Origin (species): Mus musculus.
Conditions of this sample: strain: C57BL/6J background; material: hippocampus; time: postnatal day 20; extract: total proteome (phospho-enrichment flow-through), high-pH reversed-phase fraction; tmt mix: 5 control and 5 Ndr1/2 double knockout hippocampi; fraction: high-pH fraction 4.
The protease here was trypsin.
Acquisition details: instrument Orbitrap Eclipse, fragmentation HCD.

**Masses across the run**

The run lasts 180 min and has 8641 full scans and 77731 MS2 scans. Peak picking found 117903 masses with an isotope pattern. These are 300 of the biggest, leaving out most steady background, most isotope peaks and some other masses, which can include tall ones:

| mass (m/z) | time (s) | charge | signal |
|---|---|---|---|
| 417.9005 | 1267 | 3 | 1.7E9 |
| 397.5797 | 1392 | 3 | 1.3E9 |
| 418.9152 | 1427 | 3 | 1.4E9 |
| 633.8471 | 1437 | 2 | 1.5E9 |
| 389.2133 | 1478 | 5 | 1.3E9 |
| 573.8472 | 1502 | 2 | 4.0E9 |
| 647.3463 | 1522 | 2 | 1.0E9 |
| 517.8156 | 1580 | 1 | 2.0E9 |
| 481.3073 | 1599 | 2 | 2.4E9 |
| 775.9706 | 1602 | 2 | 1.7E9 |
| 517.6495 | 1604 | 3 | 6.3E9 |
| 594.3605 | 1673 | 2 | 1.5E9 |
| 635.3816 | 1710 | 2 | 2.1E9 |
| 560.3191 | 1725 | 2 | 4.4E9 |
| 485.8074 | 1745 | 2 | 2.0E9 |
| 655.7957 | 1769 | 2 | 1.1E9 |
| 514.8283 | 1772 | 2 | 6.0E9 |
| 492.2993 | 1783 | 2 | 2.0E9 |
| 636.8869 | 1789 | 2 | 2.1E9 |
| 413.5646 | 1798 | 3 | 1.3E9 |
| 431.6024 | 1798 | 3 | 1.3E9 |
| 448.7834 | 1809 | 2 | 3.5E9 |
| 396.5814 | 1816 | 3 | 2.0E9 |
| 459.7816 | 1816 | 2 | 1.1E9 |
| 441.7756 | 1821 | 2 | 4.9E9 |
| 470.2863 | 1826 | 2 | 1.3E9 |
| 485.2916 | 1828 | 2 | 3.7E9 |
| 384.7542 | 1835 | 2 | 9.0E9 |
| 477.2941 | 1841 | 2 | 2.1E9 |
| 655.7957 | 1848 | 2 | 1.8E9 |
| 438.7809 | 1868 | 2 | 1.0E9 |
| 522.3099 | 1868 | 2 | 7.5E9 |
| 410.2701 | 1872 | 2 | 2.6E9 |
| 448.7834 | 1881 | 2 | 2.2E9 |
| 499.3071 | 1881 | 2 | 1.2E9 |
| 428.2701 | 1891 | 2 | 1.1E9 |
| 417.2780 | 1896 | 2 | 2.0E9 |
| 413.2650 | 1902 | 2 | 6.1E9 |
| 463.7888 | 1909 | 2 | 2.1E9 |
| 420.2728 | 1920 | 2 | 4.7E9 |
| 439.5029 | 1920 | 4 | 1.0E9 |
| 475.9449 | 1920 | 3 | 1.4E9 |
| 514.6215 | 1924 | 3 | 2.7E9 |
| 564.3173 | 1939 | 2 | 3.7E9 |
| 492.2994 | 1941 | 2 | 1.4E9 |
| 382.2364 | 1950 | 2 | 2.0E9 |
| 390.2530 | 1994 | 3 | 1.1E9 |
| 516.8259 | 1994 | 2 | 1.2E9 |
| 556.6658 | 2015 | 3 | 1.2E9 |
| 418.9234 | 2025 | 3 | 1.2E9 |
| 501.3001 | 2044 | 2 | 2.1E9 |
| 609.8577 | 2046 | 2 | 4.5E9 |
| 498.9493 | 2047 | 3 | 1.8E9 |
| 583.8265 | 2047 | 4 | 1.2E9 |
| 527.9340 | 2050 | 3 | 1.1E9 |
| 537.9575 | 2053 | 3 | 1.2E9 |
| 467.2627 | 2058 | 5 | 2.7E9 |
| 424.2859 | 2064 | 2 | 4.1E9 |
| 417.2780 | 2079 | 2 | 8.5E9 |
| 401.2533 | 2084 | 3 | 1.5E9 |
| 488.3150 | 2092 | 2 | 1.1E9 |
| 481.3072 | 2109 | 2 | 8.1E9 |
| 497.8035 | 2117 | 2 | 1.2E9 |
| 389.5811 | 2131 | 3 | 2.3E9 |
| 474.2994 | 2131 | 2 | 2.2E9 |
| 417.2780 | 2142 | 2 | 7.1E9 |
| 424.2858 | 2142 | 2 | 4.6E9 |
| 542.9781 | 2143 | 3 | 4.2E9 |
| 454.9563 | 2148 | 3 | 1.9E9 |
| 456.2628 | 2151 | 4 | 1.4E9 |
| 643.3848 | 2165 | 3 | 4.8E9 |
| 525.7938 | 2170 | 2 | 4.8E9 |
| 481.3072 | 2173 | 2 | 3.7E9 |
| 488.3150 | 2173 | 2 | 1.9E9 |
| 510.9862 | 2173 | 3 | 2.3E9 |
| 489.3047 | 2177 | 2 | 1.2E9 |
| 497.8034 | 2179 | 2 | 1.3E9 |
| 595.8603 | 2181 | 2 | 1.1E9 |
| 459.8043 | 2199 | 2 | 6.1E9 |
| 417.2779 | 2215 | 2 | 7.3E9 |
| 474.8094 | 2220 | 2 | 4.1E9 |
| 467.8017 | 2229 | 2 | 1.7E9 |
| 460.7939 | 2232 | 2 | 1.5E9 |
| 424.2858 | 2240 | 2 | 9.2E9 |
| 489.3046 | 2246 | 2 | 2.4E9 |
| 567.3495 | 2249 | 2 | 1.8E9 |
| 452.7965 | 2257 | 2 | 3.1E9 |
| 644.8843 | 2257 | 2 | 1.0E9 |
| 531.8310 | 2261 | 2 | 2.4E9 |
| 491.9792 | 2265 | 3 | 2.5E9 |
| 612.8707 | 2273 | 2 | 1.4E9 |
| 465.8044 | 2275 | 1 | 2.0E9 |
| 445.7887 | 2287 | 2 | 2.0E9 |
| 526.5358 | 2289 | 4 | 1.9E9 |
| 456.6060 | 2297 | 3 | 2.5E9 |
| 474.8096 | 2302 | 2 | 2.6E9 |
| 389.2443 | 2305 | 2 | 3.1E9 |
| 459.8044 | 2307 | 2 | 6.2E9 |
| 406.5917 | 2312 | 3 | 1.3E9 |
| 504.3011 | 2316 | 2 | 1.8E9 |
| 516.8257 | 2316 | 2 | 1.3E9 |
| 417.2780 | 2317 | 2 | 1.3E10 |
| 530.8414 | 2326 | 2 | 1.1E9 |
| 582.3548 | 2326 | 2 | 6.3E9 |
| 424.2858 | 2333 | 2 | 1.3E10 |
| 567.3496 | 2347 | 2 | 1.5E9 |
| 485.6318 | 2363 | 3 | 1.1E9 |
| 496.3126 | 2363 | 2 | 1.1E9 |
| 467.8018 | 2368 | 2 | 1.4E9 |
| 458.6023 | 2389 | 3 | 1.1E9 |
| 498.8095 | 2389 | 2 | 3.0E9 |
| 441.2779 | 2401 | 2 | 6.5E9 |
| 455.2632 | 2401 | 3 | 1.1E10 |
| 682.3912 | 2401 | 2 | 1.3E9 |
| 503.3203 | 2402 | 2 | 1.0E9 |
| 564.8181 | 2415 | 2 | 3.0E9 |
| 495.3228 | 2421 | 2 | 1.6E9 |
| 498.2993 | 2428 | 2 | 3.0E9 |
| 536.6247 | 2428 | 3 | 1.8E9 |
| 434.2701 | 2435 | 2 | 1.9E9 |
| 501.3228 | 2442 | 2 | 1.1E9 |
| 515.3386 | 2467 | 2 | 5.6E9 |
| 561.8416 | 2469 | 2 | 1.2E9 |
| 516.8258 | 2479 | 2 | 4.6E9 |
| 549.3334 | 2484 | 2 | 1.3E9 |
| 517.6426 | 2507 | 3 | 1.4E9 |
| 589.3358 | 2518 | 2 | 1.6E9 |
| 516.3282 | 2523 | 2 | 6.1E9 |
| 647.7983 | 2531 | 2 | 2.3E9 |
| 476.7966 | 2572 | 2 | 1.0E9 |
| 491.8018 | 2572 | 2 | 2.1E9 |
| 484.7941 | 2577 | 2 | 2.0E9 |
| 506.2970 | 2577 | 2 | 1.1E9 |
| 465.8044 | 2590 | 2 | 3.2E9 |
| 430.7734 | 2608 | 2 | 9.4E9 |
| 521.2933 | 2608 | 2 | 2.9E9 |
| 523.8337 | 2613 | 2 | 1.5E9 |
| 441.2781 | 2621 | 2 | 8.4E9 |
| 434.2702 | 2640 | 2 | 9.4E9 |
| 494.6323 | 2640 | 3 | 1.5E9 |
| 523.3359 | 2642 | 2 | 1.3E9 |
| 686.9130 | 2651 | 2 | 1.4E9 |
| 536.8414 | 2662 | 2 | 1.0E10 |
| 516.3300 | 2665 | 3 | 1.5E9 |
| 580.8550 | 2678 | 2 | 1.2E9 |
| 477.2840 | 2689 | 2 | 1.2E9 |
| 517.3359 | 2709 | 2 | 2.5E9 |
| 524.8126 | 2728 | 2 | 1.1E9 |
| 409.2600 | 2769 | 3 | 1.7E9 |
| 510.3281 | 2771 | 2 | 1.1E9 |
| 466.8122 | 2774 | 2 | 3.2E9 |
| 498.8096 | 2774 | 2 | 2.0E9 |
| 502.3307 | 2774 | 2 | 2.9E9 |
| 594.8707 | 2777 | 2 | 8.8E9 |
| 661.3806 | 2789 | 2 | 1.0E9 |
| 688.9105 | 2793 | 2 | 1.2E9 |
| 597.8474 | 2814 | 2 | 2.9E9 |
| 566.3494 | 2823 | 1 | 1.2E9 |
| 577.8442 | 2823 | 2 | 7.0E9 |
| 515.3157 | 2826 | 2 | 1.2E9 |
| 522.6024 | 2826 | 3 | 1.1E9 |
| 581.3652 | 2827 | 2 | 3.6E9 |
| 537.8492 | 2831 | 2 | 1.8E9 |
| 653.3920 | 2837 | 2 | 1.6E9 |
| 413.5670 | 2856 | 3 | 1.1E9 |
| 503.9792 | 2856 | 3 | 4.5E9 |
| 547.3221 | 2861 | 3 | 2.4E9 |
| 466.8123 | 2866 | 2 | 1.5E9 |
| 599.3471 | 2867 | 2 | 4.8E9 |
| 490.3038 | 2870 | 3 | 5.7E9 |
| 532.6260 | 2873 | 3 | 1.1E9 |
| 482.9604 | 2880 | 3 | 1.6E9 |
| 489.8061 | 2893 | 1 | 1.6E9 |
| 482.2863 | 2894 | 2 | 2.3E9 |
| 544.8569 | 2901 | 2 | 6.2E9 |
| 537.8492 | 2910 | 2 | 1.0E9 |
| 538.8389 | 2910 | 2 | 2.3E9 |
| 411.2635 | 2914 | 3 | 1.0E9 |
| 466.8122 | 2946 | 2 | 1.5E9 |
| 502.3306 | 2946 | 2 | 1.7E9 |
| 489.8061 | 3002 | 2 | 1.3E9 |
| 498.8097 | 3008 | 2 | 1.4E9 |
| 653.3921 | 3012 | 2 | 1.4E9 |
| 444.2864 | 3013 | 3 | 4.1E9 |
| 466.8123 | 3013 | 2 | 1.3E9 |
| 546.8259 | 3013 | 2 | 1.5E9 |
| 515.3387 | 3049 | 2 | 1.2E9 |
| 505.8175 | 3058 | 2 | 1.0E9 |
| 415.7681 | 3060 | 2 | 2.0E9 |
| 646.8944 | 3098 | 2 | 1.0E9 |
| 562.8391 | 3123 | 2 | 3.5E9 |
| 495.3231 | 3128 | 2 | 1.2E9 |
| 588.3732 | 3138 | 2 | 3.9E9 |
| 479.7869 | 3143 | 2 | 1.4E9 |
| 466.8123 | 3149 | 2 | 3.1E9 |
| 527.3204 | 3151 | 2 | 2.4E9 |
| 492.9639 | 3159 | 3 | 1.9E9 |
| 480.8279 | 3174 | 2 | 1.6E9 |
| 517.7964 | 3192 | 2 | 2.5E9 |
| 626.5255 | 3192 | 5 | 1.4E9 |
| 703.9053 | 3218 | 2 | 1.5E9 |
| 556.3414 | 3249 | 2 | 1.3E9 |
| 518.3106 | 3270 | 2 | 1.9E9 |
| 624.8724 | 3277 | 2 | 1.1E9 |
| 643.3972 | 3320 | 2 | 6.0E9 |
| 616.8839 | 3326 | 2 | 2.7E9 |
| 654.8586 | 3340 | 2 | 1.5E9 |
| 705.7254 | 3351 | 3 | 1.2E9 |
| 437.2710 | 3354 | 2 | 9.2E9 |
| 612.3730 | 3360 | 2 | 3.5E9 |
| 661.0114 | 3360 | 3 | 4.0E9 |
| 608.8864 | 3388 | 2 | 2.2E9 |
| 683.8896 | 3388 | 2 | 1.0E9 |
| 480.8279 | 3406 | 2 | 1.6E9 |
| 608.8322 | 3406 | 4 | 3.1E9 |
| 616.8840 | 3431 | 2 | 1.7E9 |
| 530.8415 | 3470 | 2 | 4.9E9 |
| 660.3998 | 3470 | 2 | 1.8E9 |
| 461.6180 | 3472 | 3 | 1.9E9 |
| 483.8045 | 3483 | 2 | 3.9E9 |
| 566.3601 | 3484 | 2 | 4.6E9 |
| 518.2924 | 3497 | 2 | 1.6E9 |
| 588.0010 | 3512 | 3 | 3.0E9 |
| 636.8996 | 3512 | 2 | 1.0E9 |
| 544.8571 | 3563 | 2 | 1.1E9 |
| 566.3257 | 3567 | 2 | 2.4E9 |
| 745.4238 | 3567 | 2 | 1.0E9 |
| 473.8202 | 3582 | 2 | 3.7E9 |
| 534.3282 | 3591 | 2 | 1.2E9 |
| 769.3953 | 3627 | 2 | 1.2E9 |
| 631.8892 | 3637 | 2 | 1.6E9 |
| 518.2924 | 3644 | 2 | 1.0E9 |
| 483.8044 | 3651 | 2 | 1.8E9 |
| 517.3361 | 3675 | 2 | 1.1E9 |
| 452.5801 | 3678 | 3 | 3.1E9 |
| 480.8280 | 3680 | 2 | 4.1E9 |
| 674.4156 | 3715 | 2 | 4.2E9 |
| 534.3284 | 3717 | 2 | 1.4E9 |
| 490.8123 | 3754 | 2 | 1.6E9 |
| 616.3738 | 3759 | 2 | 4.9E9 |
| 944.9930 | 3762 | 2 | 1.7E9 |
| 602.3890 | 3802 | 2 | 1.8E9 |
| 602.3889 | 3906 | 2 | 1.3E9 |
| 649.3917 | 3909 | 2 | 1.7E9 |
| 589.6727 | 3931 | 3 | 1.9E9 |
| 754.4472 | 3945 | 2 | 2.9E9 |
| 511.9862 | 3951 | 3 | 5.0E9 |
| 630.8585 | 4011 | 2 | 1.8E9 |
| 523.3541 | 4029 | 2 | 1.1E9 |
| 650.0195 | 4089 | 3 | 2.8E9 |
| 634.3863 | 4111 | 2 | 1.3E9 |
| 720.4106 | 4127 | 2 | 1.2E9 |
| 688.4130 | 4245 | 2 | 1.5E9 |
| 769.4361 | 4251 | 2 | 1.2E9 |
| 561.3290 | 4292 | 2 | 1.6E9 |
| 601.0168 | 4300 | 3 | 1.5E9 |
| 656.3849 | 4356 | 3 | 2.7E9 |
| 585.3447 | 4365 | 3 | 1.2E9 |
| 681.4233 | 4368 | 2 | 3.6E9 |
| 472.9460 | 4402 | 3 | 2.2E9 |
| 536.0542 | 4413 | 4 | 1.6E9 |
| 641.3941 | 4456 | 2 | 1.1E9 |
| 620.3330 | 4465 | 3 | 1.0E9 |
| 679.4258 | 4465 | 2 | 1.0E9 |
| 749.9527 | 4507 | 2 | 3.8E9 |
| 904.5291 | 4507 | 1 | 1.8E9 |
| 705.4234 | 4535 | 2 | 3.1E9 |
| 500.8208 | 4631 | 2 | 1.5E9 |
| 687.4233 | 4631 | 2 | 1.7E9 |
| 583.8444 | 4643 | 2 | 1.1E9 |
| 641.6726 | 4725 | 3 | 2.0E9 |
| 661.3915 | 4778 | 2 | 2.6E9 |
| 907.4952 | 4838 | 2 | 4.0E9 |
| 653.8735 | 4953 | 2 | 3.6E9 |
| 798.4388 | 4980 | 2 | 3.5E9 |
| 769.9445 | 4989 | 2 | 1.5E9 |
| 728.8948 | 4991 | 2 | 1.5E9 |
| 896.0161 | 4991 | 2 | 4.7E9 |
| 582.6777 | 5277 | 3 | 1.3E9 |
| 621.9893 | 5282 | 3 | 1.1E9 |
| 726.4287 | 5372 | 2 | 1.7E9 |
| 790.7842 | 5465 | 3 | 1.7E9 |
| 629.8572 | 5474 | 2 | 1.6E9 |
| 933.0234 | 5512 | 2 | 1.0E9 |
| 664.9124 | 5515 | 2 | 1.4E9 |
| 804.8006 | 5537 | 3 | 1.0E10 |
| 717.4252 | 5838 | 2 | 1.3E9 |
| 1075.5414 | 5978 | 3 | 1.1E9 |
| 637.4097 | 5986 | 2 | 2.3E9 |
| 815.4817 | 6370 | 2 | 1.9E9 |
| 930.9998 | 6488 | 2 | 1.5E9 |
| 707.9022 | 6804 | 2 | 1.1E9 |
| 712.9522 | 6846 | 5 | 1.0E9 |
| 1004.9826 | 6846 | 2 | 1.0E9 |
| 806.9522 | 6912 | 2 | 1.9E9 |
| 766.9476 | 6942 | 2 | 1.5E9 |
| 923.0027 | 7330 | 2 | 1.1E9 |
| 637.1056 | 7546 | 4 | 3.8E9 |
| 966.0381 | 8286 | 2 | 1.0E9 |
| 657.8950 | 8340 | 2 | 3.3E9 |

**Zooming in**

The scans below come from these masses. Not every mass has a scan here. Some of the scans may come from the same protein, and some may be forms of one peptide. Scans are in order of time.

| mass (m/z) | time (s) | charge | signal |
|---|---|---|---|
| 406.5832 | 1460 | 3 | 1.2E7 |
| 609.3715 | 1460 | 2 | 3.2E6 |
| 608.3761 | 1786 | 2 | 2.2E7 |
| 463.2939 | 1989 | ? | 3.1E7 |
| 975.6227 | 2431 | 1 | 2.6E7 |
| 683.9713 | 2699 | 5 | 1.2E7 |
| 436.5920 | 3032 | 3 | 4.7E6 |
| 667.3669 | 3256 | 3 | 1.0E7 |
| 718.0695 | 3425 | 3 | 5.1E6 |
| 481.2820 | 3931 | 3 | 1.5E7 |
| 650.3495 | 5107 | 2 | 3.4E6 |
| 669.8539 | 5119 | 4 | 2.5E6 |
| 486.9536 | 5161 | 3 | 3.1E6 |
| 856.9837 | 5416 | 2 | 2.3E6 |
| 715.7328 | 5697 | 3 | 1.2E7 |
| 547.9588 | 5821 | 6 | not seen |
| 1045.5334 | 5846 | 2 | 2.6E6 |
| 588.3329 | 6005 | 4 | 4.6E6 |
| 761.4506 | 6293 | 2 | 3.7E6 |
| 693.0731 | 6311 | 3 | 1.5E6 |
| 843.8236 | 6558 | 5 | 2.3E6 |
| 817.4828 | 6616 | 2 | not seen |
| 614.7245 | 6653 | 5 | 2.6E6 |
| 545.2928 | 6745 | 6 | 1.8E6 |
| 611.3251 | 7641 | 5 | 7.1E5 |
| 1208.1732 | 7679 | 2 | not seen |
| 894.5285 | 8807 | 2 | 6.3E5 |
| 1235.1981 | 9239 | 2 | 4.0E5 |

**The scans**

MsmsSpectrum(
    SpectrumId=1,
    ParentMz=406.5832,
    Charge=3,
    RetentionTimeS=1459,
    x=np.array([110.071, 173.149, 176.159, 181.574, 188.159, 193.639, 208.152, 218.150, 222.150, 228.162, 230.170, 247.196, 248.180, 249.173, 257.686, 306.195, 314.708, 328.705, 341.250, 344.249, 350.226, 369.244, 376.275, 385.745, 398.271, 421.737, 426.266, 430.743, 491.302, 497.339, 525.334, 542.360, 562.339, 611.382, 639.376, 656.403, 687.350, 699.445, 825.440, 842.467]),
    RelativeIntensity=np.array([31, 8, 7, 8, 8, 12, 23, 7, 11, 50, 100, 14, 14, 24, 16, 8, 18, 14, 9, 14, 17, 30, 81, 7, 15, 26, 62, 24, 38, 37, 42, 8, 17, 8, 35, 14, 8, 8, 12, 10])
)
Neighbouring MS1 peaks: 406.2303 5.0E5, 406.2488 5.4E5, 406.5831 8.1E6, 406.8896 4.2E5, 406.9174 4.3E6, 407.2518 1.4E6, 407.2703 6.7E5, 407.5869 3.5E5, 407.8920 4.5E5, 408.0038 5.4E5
Candidates, best first:
- [+229.1629]-RGVNADK[+229.1629] 0.99
Annotated peaks: 376.275: y1+; 491.302: y2+; 562.339: y3+; 193.639: b1++; 222.150: b2++; 542.360: b3+; 656.403: b4+; 328.705: b4++; 842.467: b6+; 421.737: b6++; 426.266: b2-NH3+; 525.334: b3-NH3+; 639.376: b4-NH3+; 825.440: b6-NH3+; 230.170: tag ion

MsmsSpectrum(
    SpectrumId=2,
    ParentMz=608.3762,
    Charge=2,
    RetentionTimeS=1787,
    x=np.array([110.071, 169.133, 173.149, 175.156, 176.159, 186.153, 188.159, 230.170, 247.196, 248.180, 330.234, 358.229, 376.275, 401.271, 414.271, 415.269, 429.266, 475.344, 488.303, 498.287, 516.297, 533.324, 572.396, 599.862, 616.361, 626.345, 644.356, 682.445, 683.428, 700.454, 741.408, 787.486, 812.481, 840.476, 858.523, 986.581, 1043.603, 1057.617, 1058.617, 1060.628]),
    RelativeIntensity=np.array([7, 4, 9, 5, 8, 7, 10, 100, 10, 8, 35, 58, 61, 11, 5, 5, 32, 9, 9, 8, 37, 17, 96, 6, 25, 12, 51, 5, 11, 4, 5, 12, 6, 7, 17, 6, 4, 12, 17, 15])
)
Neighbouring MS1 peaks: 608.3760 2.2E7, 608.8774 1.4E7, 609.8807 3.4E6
Candidates, best first:
- [+229.1629]-QASQPVK[+229.1629] 0.99
Annotated peaks: 376.275: y1+; 475.344: y2+; 572.396: y3+; 700.454: y4+; 787.486: y5+; 858.523: y6+; 358.229: b1+; 429.266: b2+; 516.297: b3+; 644.356: b4+; 741.408: b5+; 840.476: b6+; 682.445: y4-H2O+; 683.428: y4-NH3+; 498.287: b3-H2O+; 626.345: b4-H2O+; 330.234: a1+; 401.271: a2+; 488.303: a3+; 616.361: a4+; 812.481: a6+; 599.862: p-NH3++; 230.170: tag ion

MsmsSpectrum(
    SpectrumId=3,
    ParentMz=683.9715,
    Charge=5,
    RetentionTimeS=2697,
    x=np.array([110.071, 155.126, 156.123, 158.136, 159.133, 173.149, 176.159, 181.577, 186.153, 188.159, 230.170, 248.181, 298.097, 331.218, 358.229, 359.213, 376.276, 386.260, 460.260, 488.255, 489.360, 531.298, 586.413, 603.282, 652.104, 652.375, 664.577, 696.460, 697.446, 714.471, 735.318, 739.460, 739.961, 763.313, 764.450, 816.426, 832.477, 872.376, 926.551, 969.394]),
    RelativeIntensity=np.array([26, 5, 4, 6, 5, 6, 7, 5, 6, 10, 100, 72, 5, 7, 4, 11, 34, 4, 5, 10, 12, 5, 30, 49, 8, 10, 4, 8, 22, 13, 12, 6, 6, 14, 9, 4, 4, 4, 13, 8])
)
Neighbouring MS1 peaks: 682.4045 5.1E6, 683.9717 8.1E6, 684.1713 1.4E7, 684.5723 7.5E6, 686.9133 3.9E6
Candidates, best first: none found

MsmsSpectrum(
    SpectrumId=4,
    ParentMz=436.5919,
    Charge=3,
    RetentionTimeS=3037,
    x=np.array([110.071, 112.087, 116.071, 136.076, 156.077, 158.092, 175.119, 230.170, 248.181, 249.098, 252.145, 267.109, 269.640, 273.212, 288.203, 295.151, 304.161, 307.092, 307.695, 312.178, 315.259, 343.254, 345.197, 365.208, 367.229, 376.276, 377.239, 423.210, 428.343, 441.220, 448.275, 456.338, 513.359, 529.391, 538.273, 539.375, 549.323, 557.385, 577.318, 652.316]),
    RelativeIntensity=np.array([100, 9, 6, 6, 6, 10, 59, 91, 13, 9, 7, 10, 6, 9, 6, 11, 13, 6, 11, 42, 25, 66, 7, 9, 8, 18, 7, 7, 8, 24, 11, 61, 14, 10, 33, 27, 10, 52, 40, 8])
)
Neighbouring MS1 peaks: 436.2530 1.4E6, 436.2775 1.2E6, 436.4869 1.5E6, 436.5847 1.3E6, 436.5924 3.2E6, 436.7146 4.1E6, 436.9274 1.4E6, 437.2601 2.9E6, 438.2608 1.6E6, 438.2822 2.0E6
Candidates, best first:
- [+229.1629]-LLTVNPEHR 0.99
Annotated peaks: 175.119: y1+; 312.178: y2+; 441.220: y3+; 538.273: y4+; 269.640: y4++; 652.316: y5+; 343.254: b1+; 456.338: b2+; 557.385: b3+; 158.092: y1-NH3+; 295.151: y2-NH3+; 423.210: y3-H2O+; 539.375: b3-H2O+; 315.259: a1+; 428.343: a2+; 529.391: a3+; 249.098: EH-H2O internal; 267.109: EH internal; 110.071: imm H; 112.087: imm R-NH3; 230.170: tag ion

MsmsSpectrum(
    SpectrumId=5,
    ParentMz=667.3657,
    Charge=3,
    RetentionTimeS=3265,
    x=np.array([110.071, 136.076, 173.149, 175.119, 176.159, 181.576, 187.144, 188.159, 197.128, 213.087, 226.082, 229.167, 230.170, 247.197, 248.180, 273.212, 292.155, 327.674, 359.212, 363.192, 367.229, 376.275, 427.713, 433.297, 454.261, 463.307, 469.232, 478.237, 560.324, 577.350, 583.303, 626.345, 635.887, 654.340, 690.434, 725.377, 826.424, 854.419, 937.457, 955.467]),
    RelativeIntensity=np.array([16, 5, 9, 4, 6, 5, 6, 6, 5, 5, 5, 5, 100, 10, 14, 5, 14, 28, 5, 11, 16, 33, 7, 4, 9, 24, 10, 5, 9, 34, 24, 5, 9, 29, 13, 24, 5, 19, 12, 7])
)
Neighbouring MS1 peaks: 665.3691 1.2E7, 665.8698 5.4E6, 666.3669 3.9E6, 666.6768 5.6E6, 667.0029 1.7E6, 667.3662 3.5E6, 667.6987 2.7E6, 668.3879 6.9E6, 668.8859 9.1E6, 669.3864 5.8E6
Candidates, best first:
- [+229.1629]-HSEAAETLNQLNSK[+229.1629] 0.99
Annotated peaks: 376.275: y1+; 463.307: y2+; 577.350: y3+; 690.434: y4+; 367.229: b1+; 454.261: b2+; 583.303: b3+; 292.155: b3++; 654.340: b4+; 327.674: b4++; 725.377: b5+; 363.192: b5++; 854.419: b6+; 427.713: b6++; 955.467: b7+; 478.237: b7++; 560.324: y3-NH3+; 937.457: b7-H2O+; 469.232: b7-H2O++; 626.345: a4+; 826.424: a6+; 110.071: imm H; 230.170: tag ion

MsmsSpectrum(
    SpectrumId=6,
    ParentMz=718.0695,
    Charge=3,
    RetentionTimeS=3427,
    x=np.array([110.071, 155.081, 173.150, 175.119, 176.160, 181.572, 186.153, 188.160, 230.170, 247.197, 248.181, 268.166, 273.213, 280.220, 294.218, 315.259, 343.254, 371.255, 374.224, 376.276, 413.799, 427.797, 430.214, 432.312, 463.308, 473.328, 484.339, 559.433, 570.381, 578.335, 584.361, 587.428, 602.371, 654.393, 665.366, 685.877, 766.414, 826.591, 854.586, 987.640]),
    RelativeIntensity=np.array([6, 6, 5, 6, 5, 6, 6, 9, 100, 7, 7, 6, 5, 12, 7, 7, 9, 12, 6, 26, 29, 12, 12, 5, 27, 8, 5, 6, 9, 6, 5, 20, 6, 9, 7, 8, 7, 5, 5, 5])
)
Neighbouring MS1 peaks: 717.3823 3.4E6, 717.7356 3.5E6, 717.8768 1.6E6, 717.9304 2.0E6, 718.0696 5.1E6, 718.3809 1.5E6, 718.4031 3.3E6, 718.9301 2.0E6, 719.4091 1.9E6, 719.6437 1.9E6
Candidates, best first: unknown

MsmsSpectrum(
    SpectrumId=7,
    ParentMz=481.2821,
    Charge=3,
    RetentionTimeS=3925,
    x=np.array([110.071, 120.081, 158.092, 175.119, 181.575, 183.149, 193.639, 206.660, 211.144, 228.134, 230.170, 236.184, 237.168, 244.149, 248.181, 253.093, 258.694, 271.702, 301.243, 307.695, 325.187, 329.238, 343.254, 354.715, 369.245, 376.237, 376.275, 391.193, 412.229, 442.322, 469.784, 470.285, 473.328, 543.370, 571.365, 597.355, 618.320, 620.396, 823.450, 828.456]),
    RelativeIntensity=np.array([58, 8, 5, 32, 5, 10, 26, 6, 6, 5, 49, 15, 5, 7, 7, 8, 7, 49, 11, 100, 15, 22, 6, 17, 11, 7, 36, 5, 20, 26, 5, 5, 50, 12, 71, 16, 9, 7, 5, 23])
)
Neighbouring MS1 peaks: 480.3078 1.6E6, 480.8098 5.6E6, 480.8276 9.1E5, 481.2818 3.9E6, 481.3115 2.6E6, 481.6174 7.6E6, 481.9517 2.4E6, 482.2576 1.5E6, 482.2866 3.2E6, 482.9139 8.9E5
Candidates, best first:
- [+229.1629]-RLDPINLTDR 0.99
Annotated peaks: 175.119: y1+; 391.193: y3+; 618.320: y5+; 828.456: y7+; 193.639: b1++; 307.695: b3++; 469.784: b6++; 158.092: y1-NH3+; 597.355: b3-NH3+; 325.187: PIN internal; 230.170: tag ion; 470.285: b6++ iso1

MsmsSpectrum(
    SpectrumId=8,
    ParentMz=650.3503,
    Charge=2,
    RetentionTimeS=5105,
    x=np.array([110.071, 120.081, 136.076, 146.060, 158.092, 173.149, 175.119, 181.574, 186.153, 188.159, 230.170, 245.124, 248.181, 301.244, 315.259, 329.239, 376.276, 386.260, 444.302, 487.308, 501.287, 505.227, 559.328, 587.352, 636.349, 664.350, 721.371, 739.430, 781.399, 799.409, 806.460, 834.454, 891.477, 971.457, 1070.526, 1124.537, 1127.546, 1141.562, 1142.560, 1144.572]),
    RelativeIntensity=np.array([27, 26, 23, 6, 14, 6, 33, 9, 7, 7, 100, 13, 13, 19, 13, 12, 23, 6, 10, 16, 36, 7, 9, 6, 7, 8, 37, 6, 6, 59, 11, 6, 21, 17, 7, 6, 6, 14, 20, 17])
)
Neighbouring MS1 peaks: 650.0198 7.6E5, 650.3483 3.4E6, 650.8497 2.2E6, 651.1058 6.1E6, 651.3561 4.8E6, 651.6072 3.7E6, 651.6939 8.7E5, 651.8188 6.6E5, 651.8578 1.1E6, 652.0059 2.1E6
Candidates, best first:
- [+229.1629]-VGDYGIGFSR 0.99
Annotated peaks: 175.119: y1+; 636.349: y6+; 799.409: y7+; 971.457: y9+; 329.239: b1+; 386.260: b2+; 501.287: b3+; 664.350: b4+; 721.371: b5+; 834.454: b6+; 891.477: b7+; 158.092: y1-NH3+; 245.124: y2-NH3+; 781.399: y7-H2O+; 301.244: a1+; 806.460: a6+; 120.081: imm F; 136.076: imm Y; 230.170: tag ion

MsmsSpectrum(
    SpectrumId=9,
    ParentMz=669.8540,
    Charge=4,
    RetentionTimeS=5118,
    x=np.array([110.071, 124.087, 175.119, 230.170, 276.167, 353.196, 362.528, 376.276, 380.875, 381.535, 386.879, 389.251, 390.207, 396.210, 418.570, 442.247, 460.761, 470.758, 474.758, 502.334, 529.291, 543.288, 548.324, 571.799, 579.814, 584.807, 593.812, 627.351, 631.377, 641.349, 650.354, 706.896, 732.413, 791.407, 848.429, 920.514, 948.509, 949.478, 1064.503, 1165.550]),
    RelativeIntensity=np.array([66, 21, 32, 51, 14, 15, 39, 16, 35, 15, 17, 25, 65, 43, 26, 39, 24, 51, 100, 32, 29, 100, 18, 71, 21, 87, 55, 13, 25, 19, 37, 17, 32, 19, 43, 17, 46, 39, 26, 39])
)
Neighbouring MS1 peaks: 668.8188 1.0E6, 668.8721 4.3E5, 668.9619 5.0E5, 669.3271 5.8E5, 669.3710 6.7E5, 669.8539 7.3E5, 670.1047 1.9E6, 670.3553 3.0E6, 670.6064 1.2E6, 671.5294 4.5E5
Candidates, best first:
- [+229.1629]-RSAQFEHTLLVTDTGC[+57.0215]EILTR 0.99
Annotated peaks: 175.119: y1+; 276.167: y2+; 389.251: y3+; 502.334: y4+; 631.377: y5+; 791.407: y6+; 396.210: y6++; 848.429: y7+; 949.478: y8+; 1064.503: y9+; 1165.550: y10+; 948.509: b6+; 474.758: b6++; 543.288: b7++; 362.528: b7+++; 593.812: b8++; 650.354: b9++; 706.896: b10++; 584.807: b8-H2O++; 641.349: b9-H2O++; 920.514: a6+; 110.071: imm H; 230.170: tag ion

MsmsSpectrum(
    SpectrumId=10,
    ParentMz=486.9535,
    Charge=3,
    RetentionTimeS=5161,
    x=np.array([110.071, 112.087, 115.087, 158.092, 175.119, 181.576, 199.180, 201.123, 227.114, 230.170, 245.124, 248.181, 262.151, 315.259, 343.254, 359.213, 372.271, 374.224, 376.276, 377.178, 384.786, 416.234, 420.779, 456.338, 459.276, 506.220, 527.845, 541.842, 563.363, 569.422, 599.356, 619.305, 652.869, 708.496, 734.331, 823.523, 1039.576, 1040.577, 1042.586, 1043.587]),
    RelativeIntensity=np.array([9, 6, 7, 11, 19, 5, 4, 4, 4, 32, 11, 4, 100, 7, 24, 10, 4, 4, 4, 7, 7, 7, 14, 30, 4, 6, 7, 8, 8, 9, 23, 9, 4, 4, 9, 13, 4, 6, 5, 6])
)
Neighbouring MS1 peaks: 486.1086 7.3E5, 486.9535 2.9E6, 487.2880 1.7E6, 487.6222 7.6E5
Candidates, best first:
- [+229.1629]-LLLRDLEDSR 0.99
Annotated peaks: 175.119: y1+; 262.151: y2+; 377.178: y3+; 506.220: y4+; 619.305: y5+; 734.331: y6+; 343.254: b1+; 456.338: b2+; 569.422: b3+; 420.779: b5++; 541.842: b7++; 599.356: b8++; 158.092: y1-NH3+; 245.124: y2-NH3+; 708.496: b4-NH3+; 823.523: b5-NH3+; 315.259: a1+; 112.087: imm R-NH3; 230.170: tag ion

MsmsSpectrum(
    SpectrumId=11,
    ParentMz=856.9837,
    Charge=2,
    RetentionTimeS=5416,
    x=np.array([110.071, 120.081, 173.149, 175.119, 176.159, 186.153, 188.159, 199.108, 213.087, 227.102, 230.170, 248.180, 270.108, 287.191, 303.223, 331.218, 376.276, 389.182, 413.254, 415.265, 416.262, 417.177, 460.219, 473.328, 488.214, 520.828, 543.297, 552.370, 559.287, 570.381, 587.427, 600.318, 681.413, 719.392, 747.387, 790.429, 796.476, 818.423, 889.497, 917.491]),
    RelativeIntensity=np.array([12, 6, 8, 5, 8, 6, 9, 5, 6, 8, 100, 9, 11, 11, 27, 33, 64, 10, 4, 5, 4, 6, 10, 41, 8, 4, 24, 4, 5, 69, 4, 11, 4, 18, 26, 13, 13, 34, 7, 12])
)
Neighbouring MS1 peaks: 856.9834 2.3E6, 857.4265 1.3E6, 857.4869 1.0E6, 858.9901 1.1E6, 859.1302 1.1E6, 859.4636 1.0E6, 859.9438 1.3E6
Candidates, best first:
- [+229.1629]-TPDGFAVPEPPK[+229.1629] 0.99
Annotated peaks: 376.276: y1+; 473.328: y2+; 570.381: y3+; 796.476: y5+; 331.218: b1+; 543.297: b3+; 600.318: b4+; 747.387: b5+; 818.423: b6+; 917.491: b7+; 552.370: y3-H2O+; 681.413: y4-H2O+; 303.223: a1+; 719.392: a5+; 790.429: a6+; 889.497: a7+; 199.108: PE-CO internal; 213.087: PD internal; 227.102: PE internal; 270.108: PDG internal; 417.177: PDGF internal; 488.214: PDGFA internal; 120.081: imm F; 230.170: tag ion

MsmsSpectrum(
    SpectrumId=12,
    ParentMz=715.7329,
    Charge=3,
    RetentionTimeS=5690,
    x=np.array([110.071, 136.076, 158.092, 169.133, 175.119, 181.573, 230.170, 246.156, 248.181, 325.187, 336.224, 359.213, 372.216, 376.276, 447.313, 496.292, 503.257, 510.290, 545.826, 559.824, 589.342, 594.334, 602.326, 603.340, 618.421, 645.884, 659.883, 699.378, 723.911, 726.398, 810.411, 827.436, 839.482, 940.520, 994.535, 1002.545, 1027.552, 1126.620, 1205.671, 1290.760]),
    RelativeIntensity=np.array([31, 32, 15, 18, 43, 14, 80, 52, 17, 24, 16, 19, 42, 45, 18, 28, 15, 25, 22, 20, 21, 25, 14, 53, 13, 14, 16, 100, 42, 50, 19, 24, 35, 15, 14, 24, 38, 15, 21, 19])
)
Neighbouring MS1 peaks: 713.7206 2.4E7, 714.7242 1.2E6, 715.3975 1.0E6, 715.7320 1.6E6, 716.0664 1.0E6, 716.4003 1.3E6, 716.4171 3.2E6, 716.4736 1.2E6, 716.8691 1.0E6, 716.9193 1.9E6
Candidates, best first:
- [+229.1629]-EIRDLYVSIQPVQEAR 0.99
Annotated peaks: 175.119: y1+; 246.156: y2+; 503.257: y4+; 602.326: y5+; 699.378: y6+; 827.436: y7+; 940.520: y8+; 1027.552: y9+; 1126.620: y10+; 359.213: b1+; 372.216: b4++; 510.290: b6++; 559.824: b7++; 1205.671: b8+; 603.340: b8++; 659.883: b9++; 723.911: b10++; 158.092: y1-NH3+; 810.411: y7-NH3+; 726.398: b4-NH3+; 839.482: b5-NH3+; 1002.545: b6-NH3+; 594.334: b8-H2O++; 325.187: QPV internal; 136.076: imm Y; 230.170: tag ion

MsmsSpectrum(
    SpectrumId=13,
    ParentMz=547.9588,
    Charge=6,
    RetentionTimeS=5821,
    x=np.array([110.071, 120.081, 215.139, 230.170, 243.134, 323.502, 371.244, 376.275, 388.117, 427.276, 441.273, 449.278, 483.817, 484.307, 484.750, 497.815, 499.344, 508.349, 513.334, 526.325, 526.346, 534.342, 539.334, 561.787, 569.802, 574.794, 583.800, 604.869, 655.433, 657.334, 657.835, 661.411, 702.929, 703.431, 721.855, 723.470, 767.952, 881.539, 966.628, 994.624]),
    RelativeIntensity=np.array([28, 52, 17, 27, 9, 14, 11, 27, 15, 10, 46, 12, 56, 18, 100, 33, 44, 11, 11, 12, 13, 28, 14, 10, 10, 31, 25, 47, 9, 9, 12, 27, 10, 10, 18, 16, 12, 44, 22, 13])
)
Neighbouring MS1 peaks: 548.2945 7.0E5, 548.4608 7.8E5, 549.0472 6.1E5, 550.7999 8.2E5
Candidates, best first:
- [+229.1629]-GRLHC[+57.0215]DPTFELEEM[+15.9949]ILESRPLHK[+229.1629] as its M+1 isotope 0.90
Annotated peaks: 376.275: y1+; 513.334: y2+; 723.470: y4+; 604.869: y8++; 661.411: y9++; 441.273: y9+++; 484.750: b6++; 323.502: b6+++; 583.800: b8++; 657.334: b9++; 721.855: b10++; 574.794: b8-H2O++; 215.139: EL-CO internal; 243.134: EL internal; 110.071: imm H; 120.081: imm F; 230.170: tag ion; 657.835: b9++ iso1

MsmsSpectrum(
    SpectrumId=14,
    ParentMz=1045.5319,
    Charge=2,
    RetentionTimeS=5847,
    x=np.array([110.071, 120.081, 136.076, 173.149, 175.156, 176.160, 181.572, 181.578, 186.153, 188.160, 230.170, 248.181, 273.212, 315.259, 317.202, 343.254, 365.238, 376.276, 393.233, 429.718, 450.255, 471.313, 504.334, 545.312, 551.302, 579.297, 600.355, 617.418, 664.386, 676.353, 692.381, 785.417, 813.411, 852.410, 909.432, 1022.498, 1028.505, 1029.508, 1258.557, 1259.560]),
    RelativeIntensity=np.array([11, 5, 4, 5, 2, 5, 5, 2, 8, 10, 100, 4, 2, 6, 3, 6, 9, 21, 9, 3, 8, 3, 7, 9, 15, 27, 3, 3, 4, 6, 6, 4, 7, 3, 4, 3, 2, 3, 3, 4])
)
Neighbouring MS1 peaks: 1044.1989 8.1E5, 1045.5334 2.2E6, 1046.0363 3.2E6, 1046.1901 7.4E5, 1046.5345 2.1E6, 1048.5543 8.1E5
Candidates, best first:
- [+229.1629]-YGEIC[+57.0215]GFSDTNLQK[+229.1629] 0.99
Annotated peaks: 376.276: y1+; 504.334: y2+; 617.418: y3+; 393.233: b1+; 450.255: b2+; 579.297: b3+; 692.381: b4+; 852.410: b5+; 909.432: b6+; 1258.557: b9+; 365.238: a1+; 551.302: a3+; 664.386: a4+; 120.081: imm F; 136.076: imm Y; 230.170: tag ion; 1259.560: b9+ iso1

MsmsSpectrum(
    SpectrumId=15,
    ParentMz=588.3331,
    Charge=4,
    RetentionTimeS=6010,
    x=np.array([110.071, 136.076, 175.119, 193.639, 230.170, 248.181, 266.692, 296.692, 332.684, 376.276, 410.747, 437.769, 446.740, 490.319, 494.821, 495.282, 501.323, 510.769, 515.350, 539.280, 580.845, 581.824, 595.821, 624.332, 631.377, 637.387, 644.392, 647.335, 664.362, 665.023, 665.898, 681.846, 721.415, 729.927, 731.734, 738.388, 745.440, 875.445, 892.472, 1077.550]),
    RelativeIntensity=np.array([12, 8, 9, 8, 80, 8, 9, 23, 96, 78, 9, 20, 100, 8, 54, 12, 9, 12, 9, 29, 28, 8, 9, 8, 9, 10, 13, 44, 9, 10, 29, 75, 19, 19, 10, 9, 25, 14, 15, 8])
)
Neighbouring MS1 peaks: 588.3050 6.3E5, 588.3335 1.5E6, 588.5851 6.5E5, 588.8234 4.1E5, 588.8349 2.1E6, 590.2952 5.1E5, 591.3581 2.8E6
Candidates, best first:
- [+229.1629]-RYDLDQGLGDLLTERK[+229.1629] 0.99
Annotated peaks: 376.276: y1+; 266.692: y2++; 494.821: y6++; 580.845: y8++; 637.387: y9++; 665.898: y10++; 729.927: y11++; 193.639: b1++; 664.362: b3+; 332.684: b3++; 892.472: b5+; 446.740: b5++; 510.769: b6++; 1077.550: b7+; 539.280: b7++; 595.821: b8++; 624.332: b9++; 681.846: b10++; 738.388: b11++; 515.350: y2-NH3+; 644.392: y3-NH3+; 745.440: y4-NH3+; 721.415: y11-NH3++; 647.335: b3-NH3+; 875.445: b5-NH3+; 136.076: imm Y; 230.170: tag ion

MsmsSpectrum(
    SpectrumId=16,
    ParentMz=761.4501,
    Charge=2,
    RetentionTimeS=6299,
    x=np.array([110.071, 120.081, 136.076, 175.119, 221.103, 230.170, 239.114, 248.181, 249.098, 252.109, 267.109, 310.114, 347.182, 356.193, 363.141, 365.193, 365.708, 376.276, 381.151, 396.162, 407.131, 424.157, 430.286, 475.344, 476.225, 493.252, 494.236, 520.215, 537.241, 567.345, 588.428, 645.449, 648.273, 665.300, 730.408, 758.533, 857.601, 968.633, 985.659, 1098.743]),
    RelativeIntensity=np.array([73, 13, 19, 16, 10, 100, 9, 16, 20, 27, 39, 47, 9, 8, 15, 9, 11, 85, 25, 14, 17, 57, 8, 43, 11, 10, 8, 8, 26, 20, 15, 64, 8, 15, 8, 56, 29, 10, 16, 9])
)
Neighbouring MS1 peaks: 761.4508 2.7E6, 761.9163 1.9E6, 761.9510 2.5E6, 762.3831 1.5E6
Candidates, best first: unidentified

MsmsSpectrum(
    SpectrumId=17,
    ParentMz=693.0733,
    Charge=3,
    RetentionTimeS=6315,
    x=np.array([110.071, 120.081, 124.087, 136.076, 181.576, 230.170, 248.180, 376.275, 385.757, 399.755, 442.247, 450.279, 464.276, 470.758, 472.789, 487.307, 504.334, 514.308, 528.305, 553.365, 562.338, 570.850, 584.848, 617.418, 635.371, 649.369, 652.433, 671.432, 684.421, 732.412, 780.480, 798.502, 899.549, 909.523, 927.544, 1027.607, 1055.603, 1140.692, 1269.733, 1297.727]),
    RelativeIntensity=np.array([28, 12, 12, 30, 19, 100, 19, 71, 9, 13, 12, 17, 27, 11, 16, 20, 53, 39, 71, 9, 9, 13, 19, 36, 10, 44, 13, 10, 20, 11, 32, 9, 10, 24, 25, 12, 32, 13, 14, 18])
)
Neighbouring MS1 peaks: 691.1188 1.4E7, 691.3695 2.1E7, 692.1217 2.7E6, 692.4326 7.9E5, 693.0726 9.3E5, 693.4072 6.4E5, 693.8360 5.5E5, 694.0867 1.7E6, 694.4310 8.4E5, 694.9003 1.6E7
Candidates, best first:
- [+229.1629]-IRAVEEQIEYLQK[+229.1629] 0.99
Annotated peaks: 376.275: y1+; 504.334: y2+; 617.418: y3+; 780.480: y4+; 909.523: y5+; 798.502: b5+; 399.755: b5++; 927.544: b6+; 464.276: b6++; 1055.603: b7+; 528.305: b7++; 584.848: b8++; 1297.727: b9+; 649.369: b9++; 487.307: y2-NH3+; 553.365: b3-NH3+; 652.433: b4-NH3+; 899.549: a6+; 1027.607: a7+; 1269.733: a9+; 136.076: imm Y; 230.170: tag ion

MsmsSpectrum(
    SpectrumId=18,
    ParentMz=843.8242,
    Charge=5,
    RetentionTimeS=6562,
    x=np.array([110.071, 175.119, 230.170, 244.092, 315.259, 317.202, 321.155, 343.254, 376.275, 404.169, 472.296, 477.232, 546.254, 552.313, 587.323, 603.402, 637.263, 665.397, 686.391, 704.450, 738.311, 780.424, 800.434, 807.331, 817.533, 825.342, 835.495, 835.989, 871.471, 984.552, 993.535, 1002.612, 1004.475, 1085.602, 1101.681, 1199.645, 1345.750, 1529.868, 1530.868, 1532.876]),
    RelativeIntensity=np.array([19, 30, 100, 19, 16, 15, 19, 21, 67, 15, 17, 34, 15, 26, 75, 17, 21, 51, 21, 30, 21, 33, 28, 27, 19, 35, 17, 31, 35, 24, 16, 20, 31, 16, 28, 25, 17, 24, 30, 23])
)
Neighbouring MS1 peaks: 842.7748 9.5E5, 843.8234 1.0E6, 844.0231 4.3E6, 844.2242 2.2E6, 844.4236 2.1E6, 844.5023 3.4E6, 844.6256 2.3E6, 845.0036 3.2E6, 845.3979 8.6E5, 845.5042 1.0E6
Candidates, best first:
- [+229.1629]-SC[+57.0215]C[+57.0215]TSVNEVIC[+57.0215]HGIPDRRPLQEGDIVNVDITLYR 0.90
Annotated peaks: 175.119: y1+; 552.313: y4+; 665.397: y5+; 780.424: y6+; 993.535: y8+; 317.202: b1+; 477.232: b2+; 637.263: b3+; 738.311: b4+; 825.342: b5+; 321.155: y2-NH3+; 807.331: b5-H2O+; 110.071: imm H; 230.170: tag ion

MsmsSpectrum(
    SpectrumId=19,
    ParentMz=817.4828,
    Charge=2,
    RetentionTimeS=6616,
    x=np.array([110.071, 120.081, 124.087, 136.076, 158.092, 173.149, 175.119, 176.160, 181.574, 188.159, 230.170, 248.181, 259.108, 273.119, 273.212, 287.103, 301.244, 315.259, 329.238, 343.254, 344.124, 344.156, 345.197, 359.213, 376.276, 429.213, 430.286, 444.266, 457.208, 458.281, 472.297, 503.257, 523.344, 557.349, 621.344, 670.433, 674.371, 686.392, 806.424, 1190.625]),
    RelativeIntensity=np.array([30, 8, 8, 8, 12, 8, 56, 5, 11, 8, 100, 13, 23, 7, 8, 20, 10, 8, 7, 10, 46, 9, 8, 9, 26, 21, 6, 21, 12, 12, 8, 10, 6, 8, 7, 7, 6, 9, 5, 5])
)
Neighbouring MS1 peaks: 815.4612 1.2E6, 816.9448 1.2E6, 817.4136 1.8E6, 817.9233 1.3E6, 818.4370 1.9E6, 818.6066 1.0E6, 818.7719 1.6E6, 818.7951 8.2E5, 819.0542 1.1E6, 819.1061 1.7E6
Candidates, best first:
- [+229.1629]-EVLDIAAGM[+15.9949]IK[+229.1629] 0.90
Annotated peaks: 376.276: y1+; 359.213: b1+; 458.281: b2+; 686.392: b4+; 430.286: a2+; 230.170: tag ion

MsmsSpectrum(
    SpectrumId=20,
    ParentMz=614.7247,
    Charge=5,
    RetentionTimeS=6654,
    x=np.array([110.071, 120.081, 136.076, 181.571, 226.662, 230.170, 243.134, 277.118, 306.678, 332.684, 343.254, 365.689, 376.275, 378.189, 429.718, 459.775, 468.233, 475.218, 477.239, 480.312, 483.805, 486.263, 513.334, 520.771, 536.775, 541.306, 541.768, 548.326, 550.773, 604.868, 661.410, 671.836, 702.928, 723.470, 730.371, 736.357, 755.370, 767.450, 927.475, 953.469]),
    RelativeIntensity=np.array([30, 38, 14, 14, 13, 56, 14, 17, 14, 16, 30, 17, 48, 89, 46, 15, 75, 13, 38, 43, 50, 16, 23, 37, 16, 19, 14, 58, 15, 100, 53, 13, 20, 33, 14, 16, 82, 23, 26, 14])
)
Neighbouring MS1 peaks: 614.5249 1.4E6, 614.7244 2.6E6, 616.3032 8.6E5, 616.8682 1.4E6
Candidates, best first:
- [+229.1629]-LHC[+57.0215]DPTFELEEM[+15.9949]ILESRPLHK[+229.1629] as its M+1 isotope 0.99
Annotated peaks: 376.275: y1+; 513.334: y2+; 723.470: y4+; 483.805: y6++; 548.326: y7++; 604.868: y8++; 661.410: y9++; 343.254: b1+; 480.312: b2+; 755.370: b4+; 378.189: b4++; 953.469: b6+; 477.239: b6++; 550.773: b7++; 671.836: b9++; 736.357: b10++; 468.233: b6-H2O++; 541.768: b7-H2O++; 243.134: EL internal; 277.118: FE internal; 475.218: PTFE internal; 486.263: LESR internal; 110.071: imm H; 120.081: imm F; 230.170: tag ion

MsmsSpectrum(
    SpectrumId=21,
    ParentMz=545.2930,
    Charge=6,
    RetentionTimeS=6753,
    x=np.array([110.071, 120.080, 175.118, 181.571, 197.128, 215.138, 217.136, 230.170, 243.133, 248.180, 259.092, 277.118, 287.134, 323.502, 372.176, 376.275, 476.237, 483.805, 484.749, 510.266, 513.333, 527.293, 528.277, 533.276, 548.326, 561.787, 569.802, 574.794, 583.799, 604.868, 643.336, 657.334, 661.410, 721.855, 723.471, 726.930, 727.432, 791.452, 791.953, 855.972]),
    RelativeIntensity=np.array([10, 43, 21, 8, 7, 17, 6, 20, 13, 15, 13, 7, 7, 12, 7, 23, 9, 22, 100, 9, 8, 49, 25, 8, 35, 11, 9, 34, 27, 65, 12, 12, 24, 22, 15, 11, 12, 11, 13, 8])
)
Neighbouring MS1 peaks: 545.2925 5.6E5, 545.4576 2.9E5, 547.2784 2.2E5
Candidates, best first:
- [+229.1629]-GRLHC[+57.0215]DPTFELEEMILESRPLHK[+229.1629] as its M+1 isotope 0.99
Annotated peaks: 376.275: y1+; 513.333: y2+; 723.471: y4+; 483.805: y6++; 548.326: y7++; 604.868: y8++; 661.410: y9++; 726.930: y10++; 791.452: y11++; 855.972: y12++; 484.749: b6++; 323.502: b6+++; 533.276: b7++; 583.799: b8++; 657.334: b9++; 721.855: b10++; 476.237: b6-NH3++; 574.794: b8-H2O++; 215.138: EL-CO internal; 243.133: EL internal; 259.092: EE internal; 277.118: FE internal; 372.176: ELE internal; 110.071: imm H; 120.080: imm F; 230.170: tag ion; 727.432: y10++ iso1; 791.953: y11++ iso1

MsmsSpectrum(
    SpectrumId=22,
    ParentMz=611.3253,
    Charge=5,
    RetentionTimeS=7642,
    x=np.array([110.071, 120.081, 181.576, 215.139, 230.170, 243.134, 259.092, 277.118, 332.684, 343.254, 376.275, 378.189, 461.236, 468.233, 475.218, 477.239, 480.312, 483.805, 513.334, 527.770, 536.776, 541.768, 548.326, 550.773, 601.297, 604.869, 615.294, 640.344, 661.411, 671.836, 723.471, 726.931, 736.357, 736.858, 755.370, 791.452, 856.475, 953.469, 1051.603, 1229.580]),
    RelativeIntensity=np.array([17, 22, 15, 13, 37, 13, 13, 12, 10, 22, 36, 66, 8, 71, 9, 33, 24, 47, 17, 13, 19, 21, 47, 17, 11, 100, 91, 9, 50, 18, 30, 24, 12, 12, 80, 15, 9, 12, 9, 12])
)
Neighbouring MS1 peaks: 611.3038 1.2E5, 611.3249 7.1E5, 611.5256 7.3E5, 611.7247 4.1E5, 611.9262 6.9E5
Candidates, best first:
- [+229.1629]-LHC[+57.0215]DPTFELEEMILESRPLHK[+229.1629] 0.99
Annotated peaks: 376.275: y1+; 513.334: y2+; 723.471: y4+; 483.805: y6++; 548.326: y7++; 604.869: y8++; 661.411: y9++; 726.931: y10++; 791.452: y11++; 343.254: b1+; 480.312: b2+; 640.344: b3+; 755.370: b4+; 378.189: b4++; 953.469: b6+; 477.239: b6++; 550.773: b7++; 1229.580: b8+; 615.294: b8++; 671.836: b9++; 736.357: b10++; 468.233: b6-H2O++; 541.768: b7-H2O++; 215.139: EL-CO internal; 243.134: EL internal; 259.092: EE internal; 277.118: FE internal; 475.218: PTFE internal; 110.071: imm H; 120.081: imm F; 230.170: tag ion; 736.858: b10++ iso1

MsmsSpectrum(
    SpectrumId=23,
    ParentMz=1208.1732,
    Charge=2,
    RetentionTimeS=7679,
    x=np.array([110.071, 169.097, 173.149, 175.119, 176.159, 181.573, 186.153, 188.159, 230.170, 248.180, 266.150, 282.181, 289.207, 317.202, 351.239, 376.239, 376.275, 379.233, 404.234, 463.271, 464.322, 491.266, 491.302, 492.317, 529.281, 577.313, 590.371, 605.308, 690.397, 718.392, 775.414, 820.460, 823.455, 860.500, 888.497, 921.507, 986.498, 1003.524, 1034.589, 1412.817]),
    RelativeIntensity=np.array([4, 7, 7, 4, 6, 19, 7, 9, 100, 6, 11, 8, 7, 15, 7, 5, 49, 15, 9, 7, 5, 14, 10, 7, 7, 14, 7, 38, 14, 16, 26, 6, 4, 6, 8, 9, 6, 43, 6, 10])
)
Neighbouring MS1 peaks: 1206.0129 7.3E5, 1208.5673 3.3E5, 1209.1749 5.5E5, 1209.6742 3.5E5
Candidates, best first:
- [+229.1629]-SSSNLGLDPPALLTTEVDK[+229.1629] 0.99
Annotated peaks: 376.275: y1+; 491.302: y2+; 590.371: y3+; 820.460: y5+; 921.507: y6+; 1034.589: y7+; 1412.817: y11+; 317.202: b1+; 404.234: b2+; 491.266: b3+; 605.308: b4+; 718.392: b5+; 775.414: b6+; 888.497: b7+; 1003.524: b8+; 986.498: b8-NH3+; 289.207: a1+; 376.239: a2+; 463.271: a3+; 577.313: a4+; 690.397: a5+; 860.500: a7+; 169.097: PA internal; 266.150: PPA internal; 282.181: PAL internal; 379.233: PPAL internal; 492.317: PPALL internal; 230.170: tag ion

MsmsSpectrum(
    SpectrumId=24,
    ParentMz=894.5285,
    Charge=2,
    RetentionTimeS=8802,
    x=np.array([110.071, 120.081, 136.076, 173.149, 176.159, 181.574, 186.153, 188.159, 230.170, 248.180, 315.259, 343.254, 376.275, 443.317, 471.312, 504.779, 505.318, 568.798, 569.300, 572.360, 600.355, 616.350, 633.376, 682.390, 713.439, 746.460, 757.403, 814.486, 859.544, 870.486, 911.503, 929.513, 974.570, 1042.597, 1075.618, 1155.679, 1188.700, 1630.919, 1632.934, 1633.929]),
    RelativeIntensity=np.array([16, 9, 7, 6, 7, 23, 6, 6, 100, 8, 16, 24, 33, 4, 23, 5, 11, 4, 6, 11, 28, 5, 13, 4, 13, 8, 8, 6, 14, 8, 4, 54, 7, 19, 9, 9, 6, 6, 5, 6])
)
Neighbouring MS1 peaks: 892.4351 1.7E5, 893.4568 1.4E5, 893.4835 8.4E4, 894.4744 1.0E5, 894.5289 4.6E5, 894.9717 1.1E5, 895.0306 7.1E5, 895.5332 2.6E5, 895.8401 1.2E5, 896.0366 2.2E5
Candidates, best first:
- [+229.1629]-LQELTDLLQEK[+229.1629] 0.99
Annotated peaks: 376.275: y1+; 505.318: y2+; 633.376: y3+; 746.460: y4+; 859.544: y5+; 974.570: y6+; 1075.618: y7+; 1188.700: y8+; 343.254: b1+; 471.312: b2+; 600.355: b3+; 713.439: b4+; 814.486: b5+; 929.513: b6+; 1042.597: b7+; 1155.679: b8+; 616.350: y3-NH3+; 911.503: b6-H2O+; 315.259: a1+; 443.317: a2+; 572.360: a3+; 230.170: tag ion

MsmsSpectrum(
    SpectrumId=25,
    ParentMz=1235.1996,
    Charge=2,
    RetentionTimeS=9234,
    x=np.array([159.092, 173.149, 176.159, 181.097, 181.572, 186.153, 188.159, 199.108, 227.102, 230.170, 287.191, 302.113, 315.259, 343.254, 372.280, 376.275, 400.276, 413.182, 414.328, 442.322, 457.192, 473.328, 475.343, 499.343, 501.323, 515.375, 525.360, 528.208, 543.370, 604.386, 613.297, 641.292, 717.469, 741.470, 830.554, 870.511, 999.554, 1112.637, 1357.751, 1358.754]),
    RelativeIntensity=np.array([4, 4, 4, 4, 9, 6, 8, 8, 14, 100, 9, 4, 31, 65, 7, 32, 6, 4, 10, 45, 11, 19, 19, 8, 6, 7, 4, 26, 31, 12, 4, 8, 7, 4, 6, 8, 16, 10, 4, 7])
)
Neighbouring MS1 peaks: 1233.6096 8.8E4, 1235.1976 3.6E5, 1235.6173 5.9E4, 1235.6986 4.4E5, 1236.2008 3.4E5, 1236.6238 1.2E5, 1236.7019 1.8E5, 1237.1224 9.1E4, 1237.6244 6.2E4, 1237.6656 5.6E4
Candidates, best first:
- [+229.1629]-LVTPTEELPEWDIIEVK[+229.1629] 0.99
Annotated peaks: 376.275: y1+; 475.343: y2+; 604.386: y3+; 717.469: y4+; 830.554: y5+; 1357.751: y9+; 343.254: b1+; 442.322: b2+; 543.370: b3+; 741.470: b5+; 870.511: b6+; 999.554: b7+; 1112.637: b8+; 525.360: b3-H2O+; 315.259: a1+; 414.328: a2+; 515.375: a3+; 181.097: TP-H2O internal; 199.108: TP internal; 227.102: PE internal; 302.113: WD internal; 413.182: PEW internal; 457.192: PTEE internal; 528.208: PEWD internal; 641.292: PEWDI internal; 159.092: imm W; 230.170: tag ion; 1358.754: y9+ iso1

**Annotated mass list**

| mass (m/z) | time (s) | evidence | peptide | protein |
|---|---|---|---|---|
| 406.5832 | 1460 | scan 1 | [+229.1629]-RGVNADK[+229.1629] | RtcA |
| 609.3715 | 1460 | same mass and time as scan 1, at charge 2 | [+229.1629]-RGVNADK[+229.1629] | RtcA |
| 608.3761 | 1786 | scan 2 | [+229.1629]-QASQPVK[+229.1629] | Wdr41 |
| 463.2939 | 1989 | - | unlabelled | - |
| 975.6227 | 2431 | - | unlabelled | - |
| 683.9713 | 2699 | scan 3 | unlabelled | - |
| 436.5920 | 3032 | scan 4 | [+229.1629]-LLTVNPEHR | Stk32c |
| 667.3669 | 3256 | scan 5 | [+229.1629]-HSEAAETLNQLNSK[+229.1629] | Lmtk2 |
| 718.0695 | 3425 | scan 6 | unlabelled | - |
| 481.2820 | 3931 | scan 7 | [+229.1629]-RLDPINLTDR | RtcA |
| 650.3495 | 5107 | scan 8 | [+229.1629]-VGDYGIGFSR | Lmtk2 |
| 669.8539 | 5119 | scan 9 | [+229.1629]-RSAQFEHTLLVTDTGC[+57.0215]EILTR | Metap1 |
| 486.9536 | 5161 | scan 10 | [+229.1629]-LLLRDLEDSR | Nlrx1 |
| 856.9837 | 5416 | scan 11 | [+229.1629]-TPDGFAVPEPPK[+229.1629] | Ddx42 |
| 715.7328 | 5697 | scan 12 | [+229.1629]-EIRDLYVSIQPVQEAR | RtcA |
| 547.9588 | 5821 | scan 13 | [+229.1629]-GRLHC[+57.0215]DPTFELEEM[+15.9949]ILESRPLHK[+229.1629] as its M+1 isotope | Stk32c |
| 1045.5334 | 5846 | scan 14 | [+229.1629]-YGEIC[+57.0215]GFSDTNLQK[+229.1629] | Nlrx1 |
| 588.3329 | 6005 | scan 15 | [+229.1629]-RYDLDQGLGDLLTERK[+229.1629] | Rnf20 |
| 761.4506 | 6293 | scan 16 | unlabelled | - |
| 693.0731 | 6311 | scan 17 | [+229.1629]-IRAVEEQIEYLQK[+229.1629] | Rnf20 |
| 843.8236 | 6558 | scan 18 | [+229.1629]-SC[+57.0215]C[+57.0215]TSVNEVIC[+57.0215]HGIPDRRPLQEGDIVNVDITLYR | Metap1 |
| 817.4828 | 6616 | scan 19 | [+229.1629]-EVLDIAAGM[+15.9949]IK[+229.1629] | Metap1 |
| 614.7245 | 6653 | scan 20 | [+229.1629]-LHC[+57.0215]DPTFELEEM[+15.9949]ILESRPLHK[+229.1629] as its M+1 isotope | Stk32c |
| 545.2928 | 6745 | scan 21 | [+229.1629]-GRLHC[+57.0215]DPTFELEEMILESRPLHK[+229.1629] as its M+1 isotope | Stk32c |
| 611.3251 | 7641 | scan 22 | [+229.1629]-LHC[+57.0215]DPTFELEEMILESRPLHK[+229.1629] | Stk32c |
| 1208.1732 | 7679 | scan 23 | [+229.1629]-SSSNLGLDPPALLTTEVDK[+229.1629] | Lmtk2 |
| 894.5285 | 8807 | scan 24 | [+229.1629]-LQELTDLLQEK[+229.1629] | Rnf20 |
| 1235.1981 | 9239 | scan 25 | [+229.1629]-LVTPTEELPEWDIIEVK[+229.1629] | Wdr41 |

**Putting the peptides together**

- Scans 1, 7 and 12: 3 peptides of RNA 3'-terminal phosphate cyclase (RtcA, Q9D7H3). These scans cover residues 177-186, 221-236 and 266-272 of its 366 residues.
- Scans 2 and 25: 2 peptides of WD repeat-containing protein 41 (Wdr41, Q3UDP0). These scans cover residues 200-216 and 378-384 of its 460 residues.
- Scans 4, 13, 20, 21 and 22: 3 peptides of Serine/threonine-protein kinase 32C (Stk32c, Q8QZV4). These scans cover residues 333-341 and 376-398 of its 488 residues.
- Scans 5, 8 and 23: 3 peptides of Serine/threonine-protein kinase LMTK2 (Lmtk2, Q3TYD6). These scans cover residues 280-289, 558-576 and 912-925 of its 1471 residues.
- Scans 9, 18 and 19: 3 peptides of Methionine aminopeptidase 1 (Metap1, Q8BP48). These scans cover residues 148-158, 192-225 and 353-373 of its 386 residues.
- Scans 10 and 14: 2 peptides of NLR family member X1 (Nlrx1, Q3TL44). These scans cover residues 306-319 and 935-944 of its 975 residues.
- Scans 15, 17 and 24: 3 peptides of E3 ubiquitin-protein ligase BRE1A (Rnf20, Q5DTM8). These scans cover residues 110-125, 232-242 and 702-714 of its 973 residues.